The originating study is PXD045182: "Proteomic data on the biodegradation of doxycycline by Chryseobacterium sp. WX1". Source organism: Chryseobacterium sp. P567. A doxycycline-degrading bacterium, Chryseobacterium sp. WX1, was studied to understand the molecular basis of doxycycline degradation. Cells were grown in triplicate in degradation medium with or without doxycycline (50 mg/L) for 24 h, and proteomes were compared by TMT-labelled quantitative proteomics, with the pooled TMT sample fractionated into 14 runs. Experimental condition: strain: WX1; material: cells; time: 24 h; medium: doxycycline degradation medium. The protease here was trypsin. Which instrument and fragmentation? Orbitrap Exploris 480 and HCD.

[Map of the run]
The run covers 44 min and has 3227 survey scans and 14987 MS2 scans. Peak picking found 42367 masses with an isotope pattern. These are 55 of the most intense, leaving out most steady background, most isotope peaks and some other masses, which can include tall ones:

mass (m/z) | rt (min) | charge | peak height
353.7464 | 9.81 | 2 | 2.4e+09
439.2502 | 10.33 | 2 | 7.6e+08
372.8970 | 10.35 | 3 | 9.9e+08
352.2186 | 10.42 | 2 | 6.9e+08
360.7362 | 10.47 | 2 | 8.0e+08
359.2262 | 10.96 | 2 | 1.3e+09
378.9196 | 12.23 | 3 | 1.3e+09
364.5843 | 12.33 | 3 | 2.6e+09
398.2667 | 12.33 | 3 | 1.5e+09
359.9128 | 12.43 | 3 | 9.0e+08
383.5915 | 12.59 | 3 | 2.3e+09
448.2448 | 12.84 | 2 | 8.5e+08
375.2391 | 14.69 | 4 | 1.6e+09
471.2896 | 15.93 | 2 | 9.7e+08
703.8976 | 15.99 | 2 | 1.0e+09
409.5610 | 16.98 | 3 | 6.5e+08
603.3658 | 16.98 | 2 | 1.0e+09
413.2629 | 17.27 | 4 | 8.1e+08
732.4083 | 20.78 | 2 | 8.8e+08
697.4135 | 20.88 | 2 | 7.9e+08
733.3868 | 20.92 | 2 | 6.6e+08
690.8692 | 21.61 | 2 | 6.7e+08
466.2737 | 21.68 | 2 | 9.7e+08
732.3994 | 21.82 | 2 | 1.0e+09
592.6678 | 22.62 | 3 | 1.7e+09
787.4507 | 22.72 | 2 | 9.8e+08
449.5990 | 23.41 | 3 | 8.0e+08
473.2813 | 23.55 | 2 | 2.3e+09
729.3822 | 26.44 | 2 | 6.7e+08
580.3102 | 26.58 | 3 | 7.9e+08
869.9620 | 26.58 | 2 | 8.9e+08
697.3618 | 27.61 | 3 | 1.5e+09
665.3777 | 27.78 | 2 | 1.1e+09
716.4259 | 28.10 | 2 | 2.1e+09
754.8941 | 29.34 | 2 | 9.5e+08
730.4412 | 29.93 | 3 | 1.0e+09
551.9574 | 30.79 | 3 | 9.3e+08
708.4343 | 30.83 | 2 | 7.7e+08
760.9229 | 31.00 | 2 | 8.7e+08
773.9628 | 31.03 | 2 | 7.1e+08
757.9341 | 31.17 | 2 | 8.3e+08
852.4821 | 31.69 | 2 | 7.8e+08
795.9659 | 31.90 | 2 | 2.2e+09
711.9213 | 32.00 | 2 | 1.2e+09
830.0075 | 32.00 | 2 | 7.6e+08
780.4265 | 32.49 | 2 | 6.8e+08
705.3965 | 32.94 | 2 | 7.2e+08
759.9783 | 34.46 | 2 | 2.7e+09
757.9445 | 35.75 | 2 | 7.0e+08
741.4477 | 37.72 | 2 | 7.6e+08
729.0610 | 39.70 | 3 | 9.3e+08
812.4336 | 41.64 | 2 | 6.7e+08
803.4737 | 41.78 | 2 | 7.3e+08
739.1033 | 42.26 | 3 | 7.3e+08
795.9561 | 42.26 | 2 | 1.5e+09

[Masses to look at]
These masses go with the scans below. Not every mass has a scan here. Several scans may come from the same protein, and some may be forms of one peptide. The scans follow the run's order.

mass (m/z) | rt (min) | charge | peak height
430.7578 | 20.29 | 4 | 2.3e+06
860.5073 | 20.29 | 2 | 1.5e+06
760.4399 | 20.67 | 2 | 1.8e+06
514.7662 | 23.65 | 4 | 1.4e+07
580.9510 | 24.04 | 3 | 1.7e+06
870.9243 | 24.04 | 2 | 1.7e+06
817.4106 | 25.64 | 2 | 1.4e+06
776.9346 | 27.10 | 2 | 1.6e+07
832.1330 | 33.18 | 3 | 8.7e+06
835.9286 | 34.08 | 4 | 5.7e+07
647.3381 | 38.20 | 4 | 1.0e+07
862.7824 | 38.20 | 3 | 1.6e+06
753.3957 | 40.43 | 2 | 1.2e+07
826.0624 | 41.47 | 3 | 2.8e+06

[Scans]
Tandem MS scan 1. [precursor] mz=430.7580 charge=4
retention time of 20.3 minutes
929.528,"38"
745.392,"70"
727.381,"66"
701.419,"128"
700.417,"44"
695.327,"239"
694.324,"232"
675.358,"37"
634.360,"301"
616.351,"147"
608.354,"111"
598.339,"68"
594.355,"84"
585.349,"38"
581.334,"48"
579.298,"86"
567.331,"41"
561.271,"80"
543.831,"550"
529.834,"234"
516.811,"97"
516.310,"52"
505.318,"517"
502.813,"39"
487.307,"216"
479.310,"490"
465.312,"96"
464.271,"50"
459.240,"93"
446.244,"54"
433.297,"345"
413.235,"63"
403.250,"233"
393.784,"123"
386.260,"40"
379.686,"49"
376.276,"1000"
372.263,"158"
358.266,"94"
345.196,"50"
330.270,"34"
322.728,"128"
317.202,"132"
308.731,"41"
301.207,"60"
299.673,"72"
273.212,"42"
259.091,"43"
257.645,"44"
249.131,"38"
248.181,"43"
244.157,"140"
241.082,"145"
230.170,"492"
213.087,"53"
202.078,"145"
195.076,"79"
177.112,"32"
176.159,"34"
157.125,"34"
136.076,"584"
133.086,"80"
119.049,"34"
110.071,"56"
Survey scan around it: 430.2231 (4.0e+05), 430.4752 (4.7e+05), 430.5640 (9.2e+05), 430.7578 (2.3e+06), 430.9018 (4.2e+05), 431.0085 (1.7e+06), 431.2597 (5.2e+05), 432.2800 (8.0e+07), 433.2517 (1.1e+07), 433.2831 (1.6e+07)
Peak assignments: y1 (376.276) | y2 (505.318) | y3 (634.360) | b2++ (322.728) | b3++ (372.263) | b5++ (479.310) | b6++ (543.831) | b7++ (608.354) | y1-H2O (358.266) | y2-H2O (487.307) | y2-H2O++ (244.157) | y3-H2O (616.351) | y4-H2O (745.392) | EE-H2O internal (241.082) | EE internal (259.091) | intact tag (230.170)
Putative peptide: (tmt)-GK(tmt)VDVEEEK(tmt)
Estimated confidence: very likely, 90%
Also possible: nothing close
From: Ribosome maturation factor RimP (rimP, A0A411DR22, Chryseobacterium indologenes)

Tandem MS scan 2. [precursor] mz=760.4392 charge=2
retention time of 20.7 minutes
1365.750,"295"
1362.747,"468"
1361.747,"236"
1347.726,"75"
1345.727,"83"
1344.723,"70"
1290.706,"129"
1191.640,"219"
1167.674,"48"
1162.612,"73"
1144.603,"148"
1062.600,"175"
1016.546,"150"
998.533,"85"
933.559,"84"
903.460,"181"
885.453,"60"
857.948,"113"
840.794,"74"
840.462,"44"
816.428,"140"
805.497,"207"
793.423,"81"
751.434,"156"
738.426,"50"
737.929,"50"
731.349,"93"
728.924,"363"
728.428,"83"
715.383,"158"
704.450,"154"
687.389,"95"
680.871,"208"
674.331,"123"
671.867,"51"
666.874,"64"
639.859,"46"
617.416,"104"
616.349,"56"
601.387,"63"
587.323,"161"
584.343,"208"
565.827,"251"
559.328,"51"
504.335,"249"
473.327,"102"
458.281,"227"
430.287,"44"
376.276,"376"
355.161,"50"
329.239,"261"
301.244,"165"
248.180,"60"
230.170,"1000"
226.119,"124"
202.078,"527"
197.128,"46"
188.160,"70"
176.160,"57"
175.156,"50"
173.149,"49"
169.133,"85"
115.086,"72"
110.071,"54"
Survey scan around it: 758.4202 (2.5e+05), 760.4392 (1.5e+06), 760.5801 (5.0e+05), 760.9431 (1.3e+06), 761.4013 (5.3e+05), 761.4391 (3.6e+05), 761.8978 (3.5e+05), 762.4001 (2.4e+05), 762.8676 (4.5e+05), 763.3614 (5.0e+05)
Peak assignments: y1 (376.276) | y2 (504.335) | y3 (617.416) | y4 (704.450) | y5 (805.497) | y6 (933.559) | y7 (1062.600) | y8 (1191.640) | b1 (329.239) | b2 (458.281) | b3 (587.323) | b4 (715.383) | b5 (816.428) | b6 (903.460) | b7 (1016.546) | b8 (1144.603) | b6-H2O (885.453) | b7-H2O (998.533) | a1 (301.244) | a2 (430.287) | a3 (559.328) | a4 (687.389) | precursor-H2O++ (751.434) | intact tag (230.170)
Putative peptide: (tmt)-VEEQTSIQK(tmt)
Estimated confidence: near certain, 99%
Also possible: nothing close
From: Nucleotidyltransferase (EG352_08465, A0AAD1DW14, Chryseobacterium indologenes)

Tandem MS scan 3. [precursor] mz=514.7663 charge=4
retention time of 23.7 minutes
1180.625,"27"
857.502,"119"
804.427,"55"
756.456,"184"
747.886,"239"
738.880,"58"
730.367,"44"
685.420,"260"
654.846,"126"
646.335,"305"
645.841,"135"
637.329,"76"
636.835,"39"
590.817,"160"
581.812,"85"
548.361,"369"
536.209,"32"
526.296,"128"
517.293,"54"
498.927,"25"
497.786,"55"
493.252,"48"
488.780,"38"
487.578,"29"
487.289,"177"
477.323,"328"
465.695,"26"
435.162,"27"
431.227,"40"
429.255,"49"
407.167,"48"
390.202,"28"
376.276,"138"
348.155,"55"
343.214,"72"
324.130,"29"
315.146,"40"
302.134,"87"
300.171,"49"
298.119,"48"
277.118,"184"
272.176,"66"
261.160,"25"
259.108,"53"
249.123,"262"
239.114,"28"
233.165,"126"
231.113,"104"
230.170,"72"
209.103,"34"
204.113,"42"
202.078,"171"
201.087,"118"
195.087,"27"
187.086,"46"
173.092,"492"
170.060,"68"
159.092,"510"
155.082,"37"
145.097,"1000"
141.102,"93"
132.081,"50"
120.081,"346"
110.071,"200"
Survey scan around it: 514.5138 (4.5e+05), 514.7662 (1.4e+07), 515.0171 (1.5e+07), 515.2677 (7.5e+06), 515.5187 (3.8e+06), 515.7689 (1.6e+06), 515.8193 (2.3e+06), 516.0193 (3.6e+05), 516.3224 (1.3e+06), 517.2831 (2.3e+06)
Peak assignments: y1 (376.276) | y2 (477.323) | y3 (548.361) | y4 (685.420) | y4++ (343.214) | y5 (756.456) | y6 (857.502) | y6++ (429.255) | y7++ (497.786) | y8++ (526.296) | y9 (1180.625) | y9++ (590.817) | y10++ (654.846) | y11++ (747.886) | y11+++ (498.927) | y12++ (804.427) | b2 (173.092) | b3 (302.134) | y7-H2O++ (488.780) | y8-H2O++ (517.293) | y9-H2O++ (581.812) | y10-H2O++ (645.841) | y10-NH3++ (646.335) | y11-H2O++ (738.880) | b2-H2O (155.082) | a2 (145.097) | GH internal (195.087) | AE internal (201.087) | AH internal (209.103) | FL-CO internal (233.165) | HT internal (239.114) | EF-CO internal (249.123) | EF-H2O internal (259.108) | FL internal (261.160) | LW-CO internal (272.176) | EF internal (277.118) | LW internal (300.171) | WQ internal (315.146) | EGH internal (324.130) | AEF internal (348.155) | EFL internal (390.202) | imm H (110.071) | imm F (120.081) | imm W (159.092) | intact tag (230.170)
Putative peptide: TAEFLWQEGHTAHATK(tmt)
Estimated confidence: near certain, 99%
Also possible: nothing close
From: Proline--tRNA ligase (proS, A0A1Z3VYB5, Chryseobacterium indologenes)

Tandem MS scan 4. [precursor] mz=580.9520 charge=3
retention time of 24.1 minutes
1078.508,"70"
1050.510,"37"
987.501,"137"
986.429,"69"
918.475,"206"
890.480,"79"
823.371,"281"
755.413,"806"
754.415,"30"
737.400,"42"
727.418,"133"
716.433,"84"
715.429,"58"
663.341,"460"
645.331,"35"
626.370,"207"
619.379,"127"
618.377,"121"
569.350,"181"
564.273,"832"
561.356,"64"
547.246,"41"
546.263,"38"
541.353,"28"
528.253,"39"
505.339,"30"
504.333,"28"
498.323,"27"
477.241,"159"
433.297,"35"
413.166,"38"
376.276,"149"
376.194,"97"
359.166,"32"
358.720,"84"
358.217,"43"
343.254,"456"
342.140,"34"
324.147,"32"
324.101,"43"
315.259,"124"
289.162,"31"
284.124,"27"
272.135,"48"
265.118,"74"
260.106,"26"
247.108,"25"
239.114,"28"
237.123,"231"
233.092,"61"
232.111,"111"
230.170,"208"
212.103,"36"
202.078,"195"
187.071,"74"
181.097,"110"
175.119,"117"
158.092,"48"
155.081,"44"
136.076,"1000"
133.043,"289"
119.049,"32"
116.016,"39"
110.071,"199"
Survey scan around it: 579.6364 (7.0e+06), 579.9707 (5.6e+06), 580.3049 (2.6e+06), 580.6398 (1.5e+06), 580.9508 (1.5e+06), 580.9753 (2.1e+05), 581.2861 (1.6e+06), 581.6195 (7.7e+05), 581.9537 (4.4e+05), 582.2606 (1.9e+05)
Peak assignments: y1 (175.119) | y2 (289.162) | y3 (376.194) | y4 (477.241) | y5 (564.273) | y6 (663.341) | y7 (823.371) | y8 (986.429) | b1 (343.254) | b3 (569.350) | b4 (626.370) | b5 (755.413) | b6 (918.475) | b7 (1078.508) | y1-NH3 (158.092) | y2-NH3 (272.135) | y3-NH3 (359.166) | y5-H2O (546.263) | y5-NH3 (547.246) | y6-H2O (645.331) | b5-H2O (737.400) | a1 (315.259) | a3 (541.353) | a5 (727.418) | a6 (890.480) | a7 (1050.510) | EG internal (187.071) | C(cam)V-CO internal (232.111) | C(cam)V internal (260.106) | PEG internal (284.124) | YC(cam) internal (324.101) | PEGE internal (413.166) | imm C(cam) (133.043) | imm Y (136.076) | intact tag (230.170)
Putative peptide: (tmt)-IPEGEYC(cam)VSTSNR
Estimated confidence: near certain, 99%
Also possible: nothing close
From: 3-isopropylmalate dehydratase large subunit (leuC, A0A411DN13, Chryseobacterium indologenes)

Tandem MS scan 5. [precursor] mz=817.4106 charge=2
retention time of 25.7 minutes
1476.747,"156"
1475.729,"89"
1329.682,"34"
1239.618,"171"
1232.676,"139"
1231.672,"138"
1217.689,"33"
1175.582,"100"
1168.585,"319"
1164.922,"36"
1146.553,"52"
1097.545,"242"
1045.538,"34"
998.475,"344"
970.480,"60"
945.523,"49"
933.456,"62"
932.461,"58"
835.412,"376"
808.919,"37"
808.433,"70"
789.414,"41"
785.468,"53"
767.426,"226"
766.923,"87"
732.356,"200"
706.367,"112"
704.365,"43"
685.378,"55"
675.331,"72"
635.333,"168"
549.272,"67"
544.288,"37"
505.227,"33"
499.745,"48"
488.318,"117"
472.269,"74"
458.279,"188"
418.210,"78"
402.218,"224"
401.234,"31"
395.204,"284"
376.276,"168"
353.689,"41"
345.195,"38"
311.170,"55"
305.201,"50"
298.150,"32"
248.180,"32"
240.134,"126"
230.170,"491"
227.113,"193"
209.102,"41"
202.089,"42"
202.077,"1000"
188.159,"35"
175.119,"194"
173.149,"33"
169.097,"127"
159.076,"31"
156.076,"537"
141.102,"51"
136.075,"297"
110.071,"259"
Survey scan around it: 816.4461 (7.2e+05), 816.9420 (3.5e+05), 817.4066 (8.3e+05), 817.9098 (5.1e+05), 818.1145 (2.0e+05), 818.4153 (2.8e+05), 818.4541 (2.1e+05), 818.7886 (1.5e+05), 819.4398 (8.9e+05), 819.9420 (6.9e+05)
Peak assignments: y1 (156.076) | y2 (227.113) | y3 (298.150) | y4 (395.204) | b2 (401.234) | b3 (472.269) | b4 (635.333) | b5 (706.367) | b6 (835.412) | b7 (998.475) | b8 (1097.545) | b9 (1168.585) | b10 (1239.618) | y2-H2O (209.102) | a7 (970.480) | AAP internal (240.134) | AAPA internal (311.170) | imm H (110.071) | imm Y (136.075) | intact tag (230.170)
Putative peptide: (tmt)-GNAYAEYVAAPAAH
Estimated confidence: near certain, 99%
Also possible: nothing close
From: NADP-dependent oxidoreductase (EU348_18585, A0A411DRX0, Chryseobacterium indologenes)

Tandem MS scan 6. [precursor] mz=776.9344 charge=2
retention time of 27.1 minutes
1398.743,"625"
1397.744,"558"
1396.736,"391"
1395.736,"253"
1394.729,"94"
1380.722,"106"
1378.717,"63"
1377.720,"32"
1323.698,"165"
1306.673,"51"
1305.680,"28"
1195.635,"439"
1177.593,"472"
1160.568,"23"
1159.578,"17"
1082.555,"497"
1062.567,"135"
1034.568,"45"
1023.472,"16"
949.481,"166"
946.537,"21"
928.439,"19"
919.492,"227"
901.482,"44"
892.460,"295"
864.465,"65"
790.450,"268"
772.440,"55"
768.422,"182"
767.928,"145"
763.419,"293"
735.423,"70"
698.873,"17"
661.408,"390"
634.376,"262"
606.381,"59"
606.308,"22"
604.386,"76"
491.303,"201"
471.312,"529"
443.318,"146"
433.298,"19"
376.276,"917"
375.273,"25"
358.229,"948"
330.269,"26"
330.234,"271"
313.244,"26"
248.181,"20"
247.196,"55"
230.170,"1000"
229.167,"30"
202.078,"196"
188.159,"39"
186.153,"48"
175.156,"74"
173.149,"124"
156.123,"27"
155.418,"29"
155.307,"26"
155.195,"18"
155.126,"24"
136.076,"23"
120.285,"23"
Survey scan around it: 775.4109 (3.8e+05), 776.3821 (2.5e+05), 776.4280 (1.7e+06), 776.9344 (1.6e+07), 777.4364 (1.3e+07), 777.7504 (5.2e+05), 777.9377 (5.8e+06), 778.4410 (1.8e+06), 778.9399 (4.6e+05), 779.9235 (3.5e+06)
Peak assignments: y1 (376.276) | y2 (491.303) | y3 (604.386) | y4 (661.408) | y5 (790.450) | y6 (919.492) | y7 (1082.555) | y8 (1195.635) | b1 (358.229) | b2 (471.312) | b3 (634.376) | b4 (763.419) | b5 (892.460) | b6 (949.481) | b7 (1062.567) | b8 (1177.593) | y5-H2O (772.440) | y6-H2O (901.482) | b8-H2O (1159.578) | b8-NH3 (1160.568) | a1 (330.234) | a2 (443.318) | a3 (606.381) | a4 (735.423) | a5 (864.465) | a7 (1034.568) | precursor-H2O++ (767.928) | precursor-NH3++ (768.422) | imm Y (136.076) | intact tag (230.170)
Putative peptide: (tmt)-QIYEEGLDK(tmt)
Estimated confidence: near certain, 99%
Also possible: nothing close
From: 3-isopropylmalate dehydratase large subunit (leuC, A0A411DN13, Chryseobacterium indologenes)

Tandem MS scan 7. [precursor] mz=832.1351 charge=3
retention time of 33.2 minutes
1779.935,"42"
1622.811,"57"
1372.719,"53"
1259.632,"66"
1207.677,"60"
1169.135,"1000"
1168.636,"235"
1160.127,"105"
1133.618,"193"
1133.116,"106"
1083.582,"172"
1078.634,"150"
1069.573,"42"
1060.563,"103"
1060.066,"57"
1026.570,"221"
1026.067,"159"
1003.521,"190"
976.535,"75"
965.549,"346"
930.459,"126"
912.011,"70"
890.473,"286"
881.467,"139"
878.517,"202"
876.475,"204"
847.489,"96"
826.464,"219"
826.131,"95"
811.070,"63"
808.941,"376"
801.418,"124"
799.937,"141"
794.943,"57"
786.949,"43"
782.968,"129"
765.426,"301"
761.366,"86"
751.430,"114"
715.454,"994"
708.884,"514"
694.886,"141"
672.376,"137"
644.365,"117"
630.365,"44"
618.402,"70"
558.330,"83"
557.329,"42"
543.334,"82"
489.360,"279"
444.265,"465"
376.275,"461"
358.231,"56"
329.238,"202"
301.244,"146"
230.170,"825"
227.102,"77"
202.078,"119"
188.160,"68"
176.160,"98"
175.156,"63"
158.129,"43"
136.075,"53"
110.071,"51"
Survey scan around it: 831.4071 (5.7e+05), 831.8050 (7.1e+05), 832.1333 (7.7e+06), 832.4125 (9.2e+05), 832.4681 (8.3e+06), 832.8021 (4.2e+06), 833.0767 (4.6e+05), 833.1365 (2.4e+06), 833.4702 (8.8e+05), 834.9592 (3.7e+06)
Peak assignments: y1 (376.275) | y2 (489.360) | y3 (618.402) | y4 (715.454) | y4++ (358.231) | y5 (878.517) | y6 (965.549) | y7 (1078.634) | y8 (1207.677) | y9++ (782.968) | y10++ (847.489) | y11++ (912.011) | y12++ (976.535) | y13++ (1026.067) | y14++ (1083.582) | b1 (329.238) | b2 (444.265) | b3 (543.334) | b4 (672.376) | b5 (801.418) | b6 (930.459) | b7++ (644.365) | b8++ (708.884) | b9++ (765.426) | b10++ (808.941) | b11 (1779.935) | b11++ (890.473) | b13++ (1003.521) | b14++ (1060.066) | b10-H2O++ (799.937) | b11-H2O++ (881.467) | a1 (301.244) | precursor-H2O+++ (826.131) | precursor-NH3+++ (826.464) | PE internal (227.102) | imm Y (136.075) | intact tag (230.170) | y13++ isotope (1026.570) | b14++ isotope (1060.563)
Putative peptide: (tmt)-VDVEEEK(tmt)EISYPEIK(tmt)
Estimated confidence: near certain, 99%
Also possible: nothing close
From: Ribosome maturation factor RimP (rimP, A0A411DR22, Chryseobacterium indologenes)

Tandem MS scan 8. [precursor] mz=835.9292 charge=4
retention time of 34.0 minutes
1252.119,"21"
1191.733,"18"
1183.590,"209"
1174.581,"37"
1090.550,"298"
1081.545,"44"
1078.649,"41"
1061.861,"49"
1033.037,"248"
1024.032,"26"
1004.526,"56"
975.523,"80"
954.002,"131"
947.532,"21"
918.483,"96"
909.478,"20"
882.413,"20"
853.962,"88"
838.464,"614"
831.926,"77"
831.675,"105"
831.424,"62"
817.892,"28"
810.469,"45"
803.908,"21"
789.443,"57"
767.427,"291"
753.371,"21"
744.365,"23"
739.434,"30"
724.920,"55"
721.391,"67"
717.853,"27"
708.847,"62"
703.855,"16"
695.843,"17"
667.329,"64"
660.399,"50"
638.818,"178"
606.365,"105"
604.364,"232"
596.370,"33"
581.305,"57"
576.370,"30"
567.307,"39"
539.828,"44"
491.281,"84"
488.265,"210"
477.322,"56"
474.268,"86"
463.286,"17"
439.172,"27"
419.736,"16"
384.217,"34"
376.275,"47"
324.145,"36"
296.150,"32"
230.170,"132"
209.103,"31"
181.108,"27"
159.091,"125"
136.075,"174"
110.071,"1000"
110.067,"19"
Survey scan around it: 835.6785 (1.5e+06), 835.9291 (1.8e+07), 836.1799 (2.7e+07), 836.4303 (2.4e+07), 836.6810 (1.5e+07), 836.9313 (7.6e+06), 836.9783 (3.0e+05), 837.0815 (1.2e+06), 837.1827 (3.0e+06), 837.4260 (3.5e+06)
Peak assignments: y1 (376.275) | y2 (477.322) | y3 (606.365) | y4 (721.391) | y5 (1078.649) | y5++ (539.828) | y6 (1191.733) | y6++ (596.370) | y7++ (660.399) | y8++ (724.920) | y9++ (789.443) | y10++ (853.962) | y11++ (918.483) | y12++ (954.002) | y13++ (1004.526) | y14++ (1033.037) | y15++ (1090.550) | y16++ (1183.590) | y17++ (1252.119) | b3 (491.281) | b4 (604.364) | b5 (767.427) | b6 (838.464) | b7 (975.523) | b7++ (488.265) | b8++ (581.305) | b9++ (638.818) | b10++ (667.329) | b11++ (717.853) | b12++ (753.371) | b13++ (817.892) | b14++ (882.413) | y11-H2O++ (909.478) | y14-H2O++ (1024.032) | y15-H2O++ (1081.545) | y16-H2O++ (1174.581) | b11-H2O++ (708.847) | b12-H2O++ (744.365) | a3 (463.286) | a4 (576.370) | a5 (739.434) | a6 (810.469) | a7 (947.532) | precursor-H2O++++ (831.424) | precursor-NH3++++ (831.675) | AH-CO internal (181.108) | AH internal (209.103) | HW-CO internal (296.150) | HW internal (324.145) | HWD internal (439.172) | imm H (110.071) | imm Y (136.075) | imm W (159.091) | intact tag (230.170) | precursor-NH3++++ isotope (831.926)
Putative peptide: (tmt)-GGFIYAHWDGTAEEEEQIK(tmt)DETK(tmt)
Estimated confidence: near certain, 99%
Also possible: nothing close
From: Proline--tRNA ligase (proS, A0A1Z3VYB5, Chryseobacterium indologenes)

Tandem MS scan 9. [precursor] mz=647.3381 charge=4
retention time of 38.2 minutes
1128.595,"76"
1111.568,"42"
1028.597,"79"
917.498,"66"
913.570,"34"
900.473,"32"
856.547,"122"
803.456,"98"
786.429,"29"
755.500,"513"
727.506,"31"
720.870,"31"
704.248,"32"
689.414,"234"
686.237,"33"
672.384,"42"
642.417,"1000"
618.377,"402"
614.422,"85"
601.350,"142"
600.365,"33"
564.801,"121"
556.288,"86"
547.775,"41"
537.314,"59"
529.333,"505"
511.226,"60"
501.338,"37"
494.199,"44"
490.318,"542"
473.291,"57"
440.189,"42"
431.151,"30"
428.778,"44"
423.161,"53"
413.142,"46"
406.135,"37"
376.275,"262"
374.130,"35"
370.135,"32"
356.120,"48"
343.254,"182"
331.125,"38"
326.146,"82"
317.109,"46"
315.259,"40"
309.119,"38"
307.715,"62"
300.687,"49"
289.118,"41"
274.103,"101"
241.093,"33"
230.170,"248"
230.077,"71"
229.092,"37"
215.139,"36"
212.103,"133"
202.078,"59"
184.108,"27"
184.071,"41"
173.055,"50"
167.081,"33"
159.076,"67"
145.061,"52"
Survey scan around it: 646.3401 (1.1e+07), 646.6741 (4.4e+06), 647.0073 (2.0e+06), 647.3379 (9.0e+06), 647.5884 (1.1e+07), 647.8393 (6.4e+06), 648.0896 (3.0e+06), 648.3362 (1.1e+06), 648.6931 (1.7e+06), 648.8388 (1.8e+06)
Peak assignments: y1 (376.275) | y2 (490.318) | y3 (618.377) | y4 (689.414) | y5 (803.456) | y6 (917.498) | y8 (1128.595) | y8++ (564.801) | b1 (343.254) | b2 (529.333) | b3 (642.417) | b4 (755.500) | b5 (856.547) | b6 (913.570) | b7 (1028.597) | y2-NH3 (473.291) | y3-H2O (600.365) | y3-NH3 (601.350) | y4-NH3 (672.384) | y5-NH3 (786.429) | y6-NH3 (900.473) | y8-NH3 (1111.568) | y8-NH3++ (556.288) | a1 (315.259) | a2 (501.338) | a3 (614.422) | a4 (727.506) | GS internal (145.061) | TG internal (159.076) | GD internal (173.055) | PN-CO internal (184.108) | PN internal (212.103) | IT internal (215.139) | NN internal (229.092) | GDG internal (230.077) | TGD internal (274.103) | DGGS internal (317.109) | PNN internal (326.146) | TGDG internal (331.125) | PNNN internal (440.189) | PNNNA internal (511.226) | intact tag (230.170)
Putative peptide: (tmt)-LWIITGDGGSGGDPNNNAQNK(tmt)
Estimated confidence: near certain, 99%
Also possible: nothing close
From: T9SS type A sorting domain-containing protein (EU348_09575, A0A411DM95, Chryseobacterium indologenes)

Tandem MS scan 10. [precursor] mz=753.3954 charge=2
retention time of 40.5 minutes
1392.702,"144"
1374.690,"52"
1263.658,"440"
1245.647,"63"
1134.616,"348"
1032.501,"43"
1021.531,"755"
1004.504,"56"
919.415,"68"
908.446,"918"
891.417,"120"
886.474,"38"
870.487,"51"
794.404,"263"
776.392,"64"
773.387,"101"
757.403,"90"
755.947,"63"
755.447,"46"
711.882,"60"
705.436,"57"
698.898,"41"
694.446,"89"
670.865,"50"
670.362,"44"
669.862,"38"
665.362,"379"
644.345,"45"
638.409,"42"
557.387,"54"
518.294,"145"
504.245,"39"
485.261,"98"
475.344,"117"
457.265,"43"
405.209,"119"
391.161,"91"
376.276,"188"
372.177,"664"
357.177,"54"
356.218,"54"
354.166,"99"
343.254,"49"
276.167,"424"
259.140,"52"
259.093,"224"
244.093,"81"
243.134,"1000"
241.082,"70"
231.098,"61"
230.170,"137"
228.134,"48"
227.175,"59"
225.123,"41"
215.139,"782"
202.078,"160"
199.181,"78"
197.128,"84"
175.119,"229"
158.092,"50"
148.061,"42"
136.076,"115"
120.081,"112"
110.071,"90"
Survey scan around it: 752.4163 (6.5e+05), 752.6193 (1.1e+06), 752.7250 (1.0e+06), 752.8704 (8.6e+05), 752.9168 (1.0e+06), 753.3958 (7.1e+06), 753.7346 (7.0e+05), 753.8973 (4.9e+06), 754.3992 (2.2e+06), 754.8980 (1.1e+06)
Peak assignments: y1 (175.119) | y2 (276.167) | y3 (405.209) | y4 (518.294) | y5 (665.362) | y6 (794.404) | y7 (908.446) | y8 (1021.531) | y9 (1134.616) | y10 (1263.658) | y11 (1392.702) | b2 (243.134) | b3 (372.177) | b4 (485.261) | y1-NH3 (158.092) | y2-NH3 (259.140) | y6-H2O (776.392) | y7-NH3 (891.417) | y8-NH3 (1004.504) | y10-H2O (1245.647) | y11-H2O (1374.690) | b2-H2O (225.123) | b3-H2O (354.166) | a2 (215.139) | a4 (457.265) | LL-CO internal (199.181) | LL internal (227.175) | LN internal (228.134) | ET internal (231.098) | EE-H2O internal (241.082) | NE internal (244.093) | EE internal (259.093) | ELL internal (356.218) | LNE internal (357.177) | NEF internal (391.161) | LNEF internal (504.245) | imm F (120.081)
Putative peptide: IEELLNEFLETR
Estimated confidence: near certain, 99%
Also possible: nothing close
From: Ribosome maturation factor RimP (rimP, A0A411DR22, Chryseobacterium indologenes)

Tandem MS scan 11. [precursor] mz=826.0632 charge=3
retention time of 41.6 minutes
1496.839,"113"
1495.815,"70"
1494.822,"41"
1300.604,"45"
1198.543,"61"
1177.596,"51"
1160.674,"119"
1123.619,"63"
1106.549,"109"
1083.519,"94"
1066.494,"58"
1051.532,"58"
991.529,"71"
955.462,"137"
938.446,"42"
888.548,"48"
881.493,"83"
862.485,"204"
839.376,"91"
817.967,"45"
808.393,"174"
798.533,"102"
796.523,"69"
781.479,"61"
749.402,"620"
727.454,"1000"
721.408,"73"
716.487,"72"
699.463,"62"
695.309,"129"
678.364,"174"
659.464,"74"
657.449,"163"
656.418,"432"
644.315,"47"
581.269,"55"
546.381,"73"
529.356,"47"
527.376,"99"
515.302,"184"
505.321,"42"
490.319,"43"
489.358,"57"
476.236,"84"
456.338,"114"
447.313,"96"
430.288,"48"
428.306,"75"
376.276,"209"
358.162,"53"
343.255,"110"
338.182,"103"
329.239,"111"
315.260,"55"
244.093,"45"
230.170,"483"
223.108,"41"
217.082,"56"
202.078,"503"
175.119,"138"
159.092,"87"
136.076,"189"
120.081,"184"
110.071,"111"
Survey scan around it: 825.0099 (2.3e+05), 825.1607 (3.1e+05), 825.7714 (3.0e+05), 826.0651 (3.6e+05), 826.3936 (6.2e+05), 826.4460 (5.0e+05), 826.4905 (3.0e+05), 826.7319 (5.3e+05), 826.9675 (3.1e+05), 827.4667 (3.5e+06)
Peak assignments: y1 (175.119) | y2 (338.182) | y4 (581.269) | y5 (695.309) | y6 (808.393) | y7 (955.462) | y8 (1083.519) | y9 (1198.543) | b1 (343.255) | b3 (515.302) | b4 (678.364) | b5 (749.402) | b6 (862.485) | b7 (991.529) | b8 (1106.549) | b9 (1177.596) | y8-NH3 (1066.494) | a1 (315.260) | a5 (721.408) | IED internal (358.162) | imm F (120.081) | imm Y (136.076) | intact tag (230.170)
Putative peptide: (tmt)-IGDYAIEDATDQFLNNEYR
Estimated confidence: near certain, 99%
Also possible: nothing close
From: tRNA pseudouridine synthase B (truB, A0A411DLJ5, Chryseobacterium indologenes)

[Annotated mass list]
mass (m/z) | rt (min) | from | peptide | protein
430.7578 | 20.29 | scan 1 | (tmt)-GK(tmt)VDVEEEK(tmt) | rimP
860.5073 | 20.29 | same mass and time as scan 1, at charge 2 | (tmt)-GK(tmt)VDVEEEK(tmt) | rimP
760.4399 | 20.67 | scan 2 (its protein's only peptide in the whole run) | (tmt)-VEEQTSIQK(tmt) | Nucleotidyltransferase (A0AAD1DW14) (rests on one peptide)
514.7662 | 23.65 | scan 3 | TAEFLWQEGHTAHATK(tmt) | proS
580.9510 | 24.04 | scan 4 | (tmt)-IPEGEYC(cam)VSTSNR | leuC
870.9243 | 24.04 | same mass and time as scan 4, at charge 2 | (tmt)-IPEGEYC(cam)VSTSNR | leuC
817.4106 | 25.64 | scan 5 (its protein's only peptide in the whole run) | (tmt)-GNAYAEYVAAPAAH | NADP-dependent oxidoreductase (A0A411DRX0) (rests on one peptide)
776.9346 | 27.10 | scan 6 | (tmt)-QIYEEGLDK(tmt) | leuC
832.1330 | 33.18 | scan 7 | (tmt)-VDVEEEK(tmt)EISYPEIK(tmt) | rimP
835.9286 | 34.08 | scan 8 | (tmt)-GGFIYAHWDGTAEEEEQIK(tmt)DETK(tmt) | proS
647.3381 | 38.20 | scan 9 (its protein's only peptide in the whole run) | (tmt)-LWIITGDGGSGGDPNNNAQNK(tmt) | T9SS type A sorting domain-containing protein (A0A411DM95) (rests on one peptide)
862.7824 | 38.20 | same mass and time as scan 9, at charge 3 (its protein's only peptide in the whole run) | (tmt)-LWIITGDGGSGGDPNNNAQNK(tmt) | T9SS type A sorting domain-containing protein (A0A411DM95) (rests on one peptide)
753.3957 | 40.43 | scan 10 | IEELLNEFLETR | rimP
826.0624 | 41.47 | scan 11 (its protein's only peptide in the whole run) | (tmt)-IGDYAIEDATDQFLNNEYR | truB (rests on one peptide)

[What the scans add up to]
- Scans 1, 7 and 10: 3 peptides of Ribosome maturation factor RimP (rimP, A0A411DR22, Chryseobacterium indologenes). These scans cover residues 7-18 and 131-147 of its 155 residues.
- Scans 3 and 8: 2 peptides of Proline--tRNA ligase (proS, A0A1Z3VYB5, Chryseobacterium indologenes). These scans cover residues 165-180 and 435-457 of its 491 residues.
- Scans 4 and 6: 2 peptides of 3-isopropylmalate dehydratase large subunit (leuC, A0A411DN13, Chryseobacterium indologenes). These scans cover residues 381-389 and 414-426 of its 462 residues.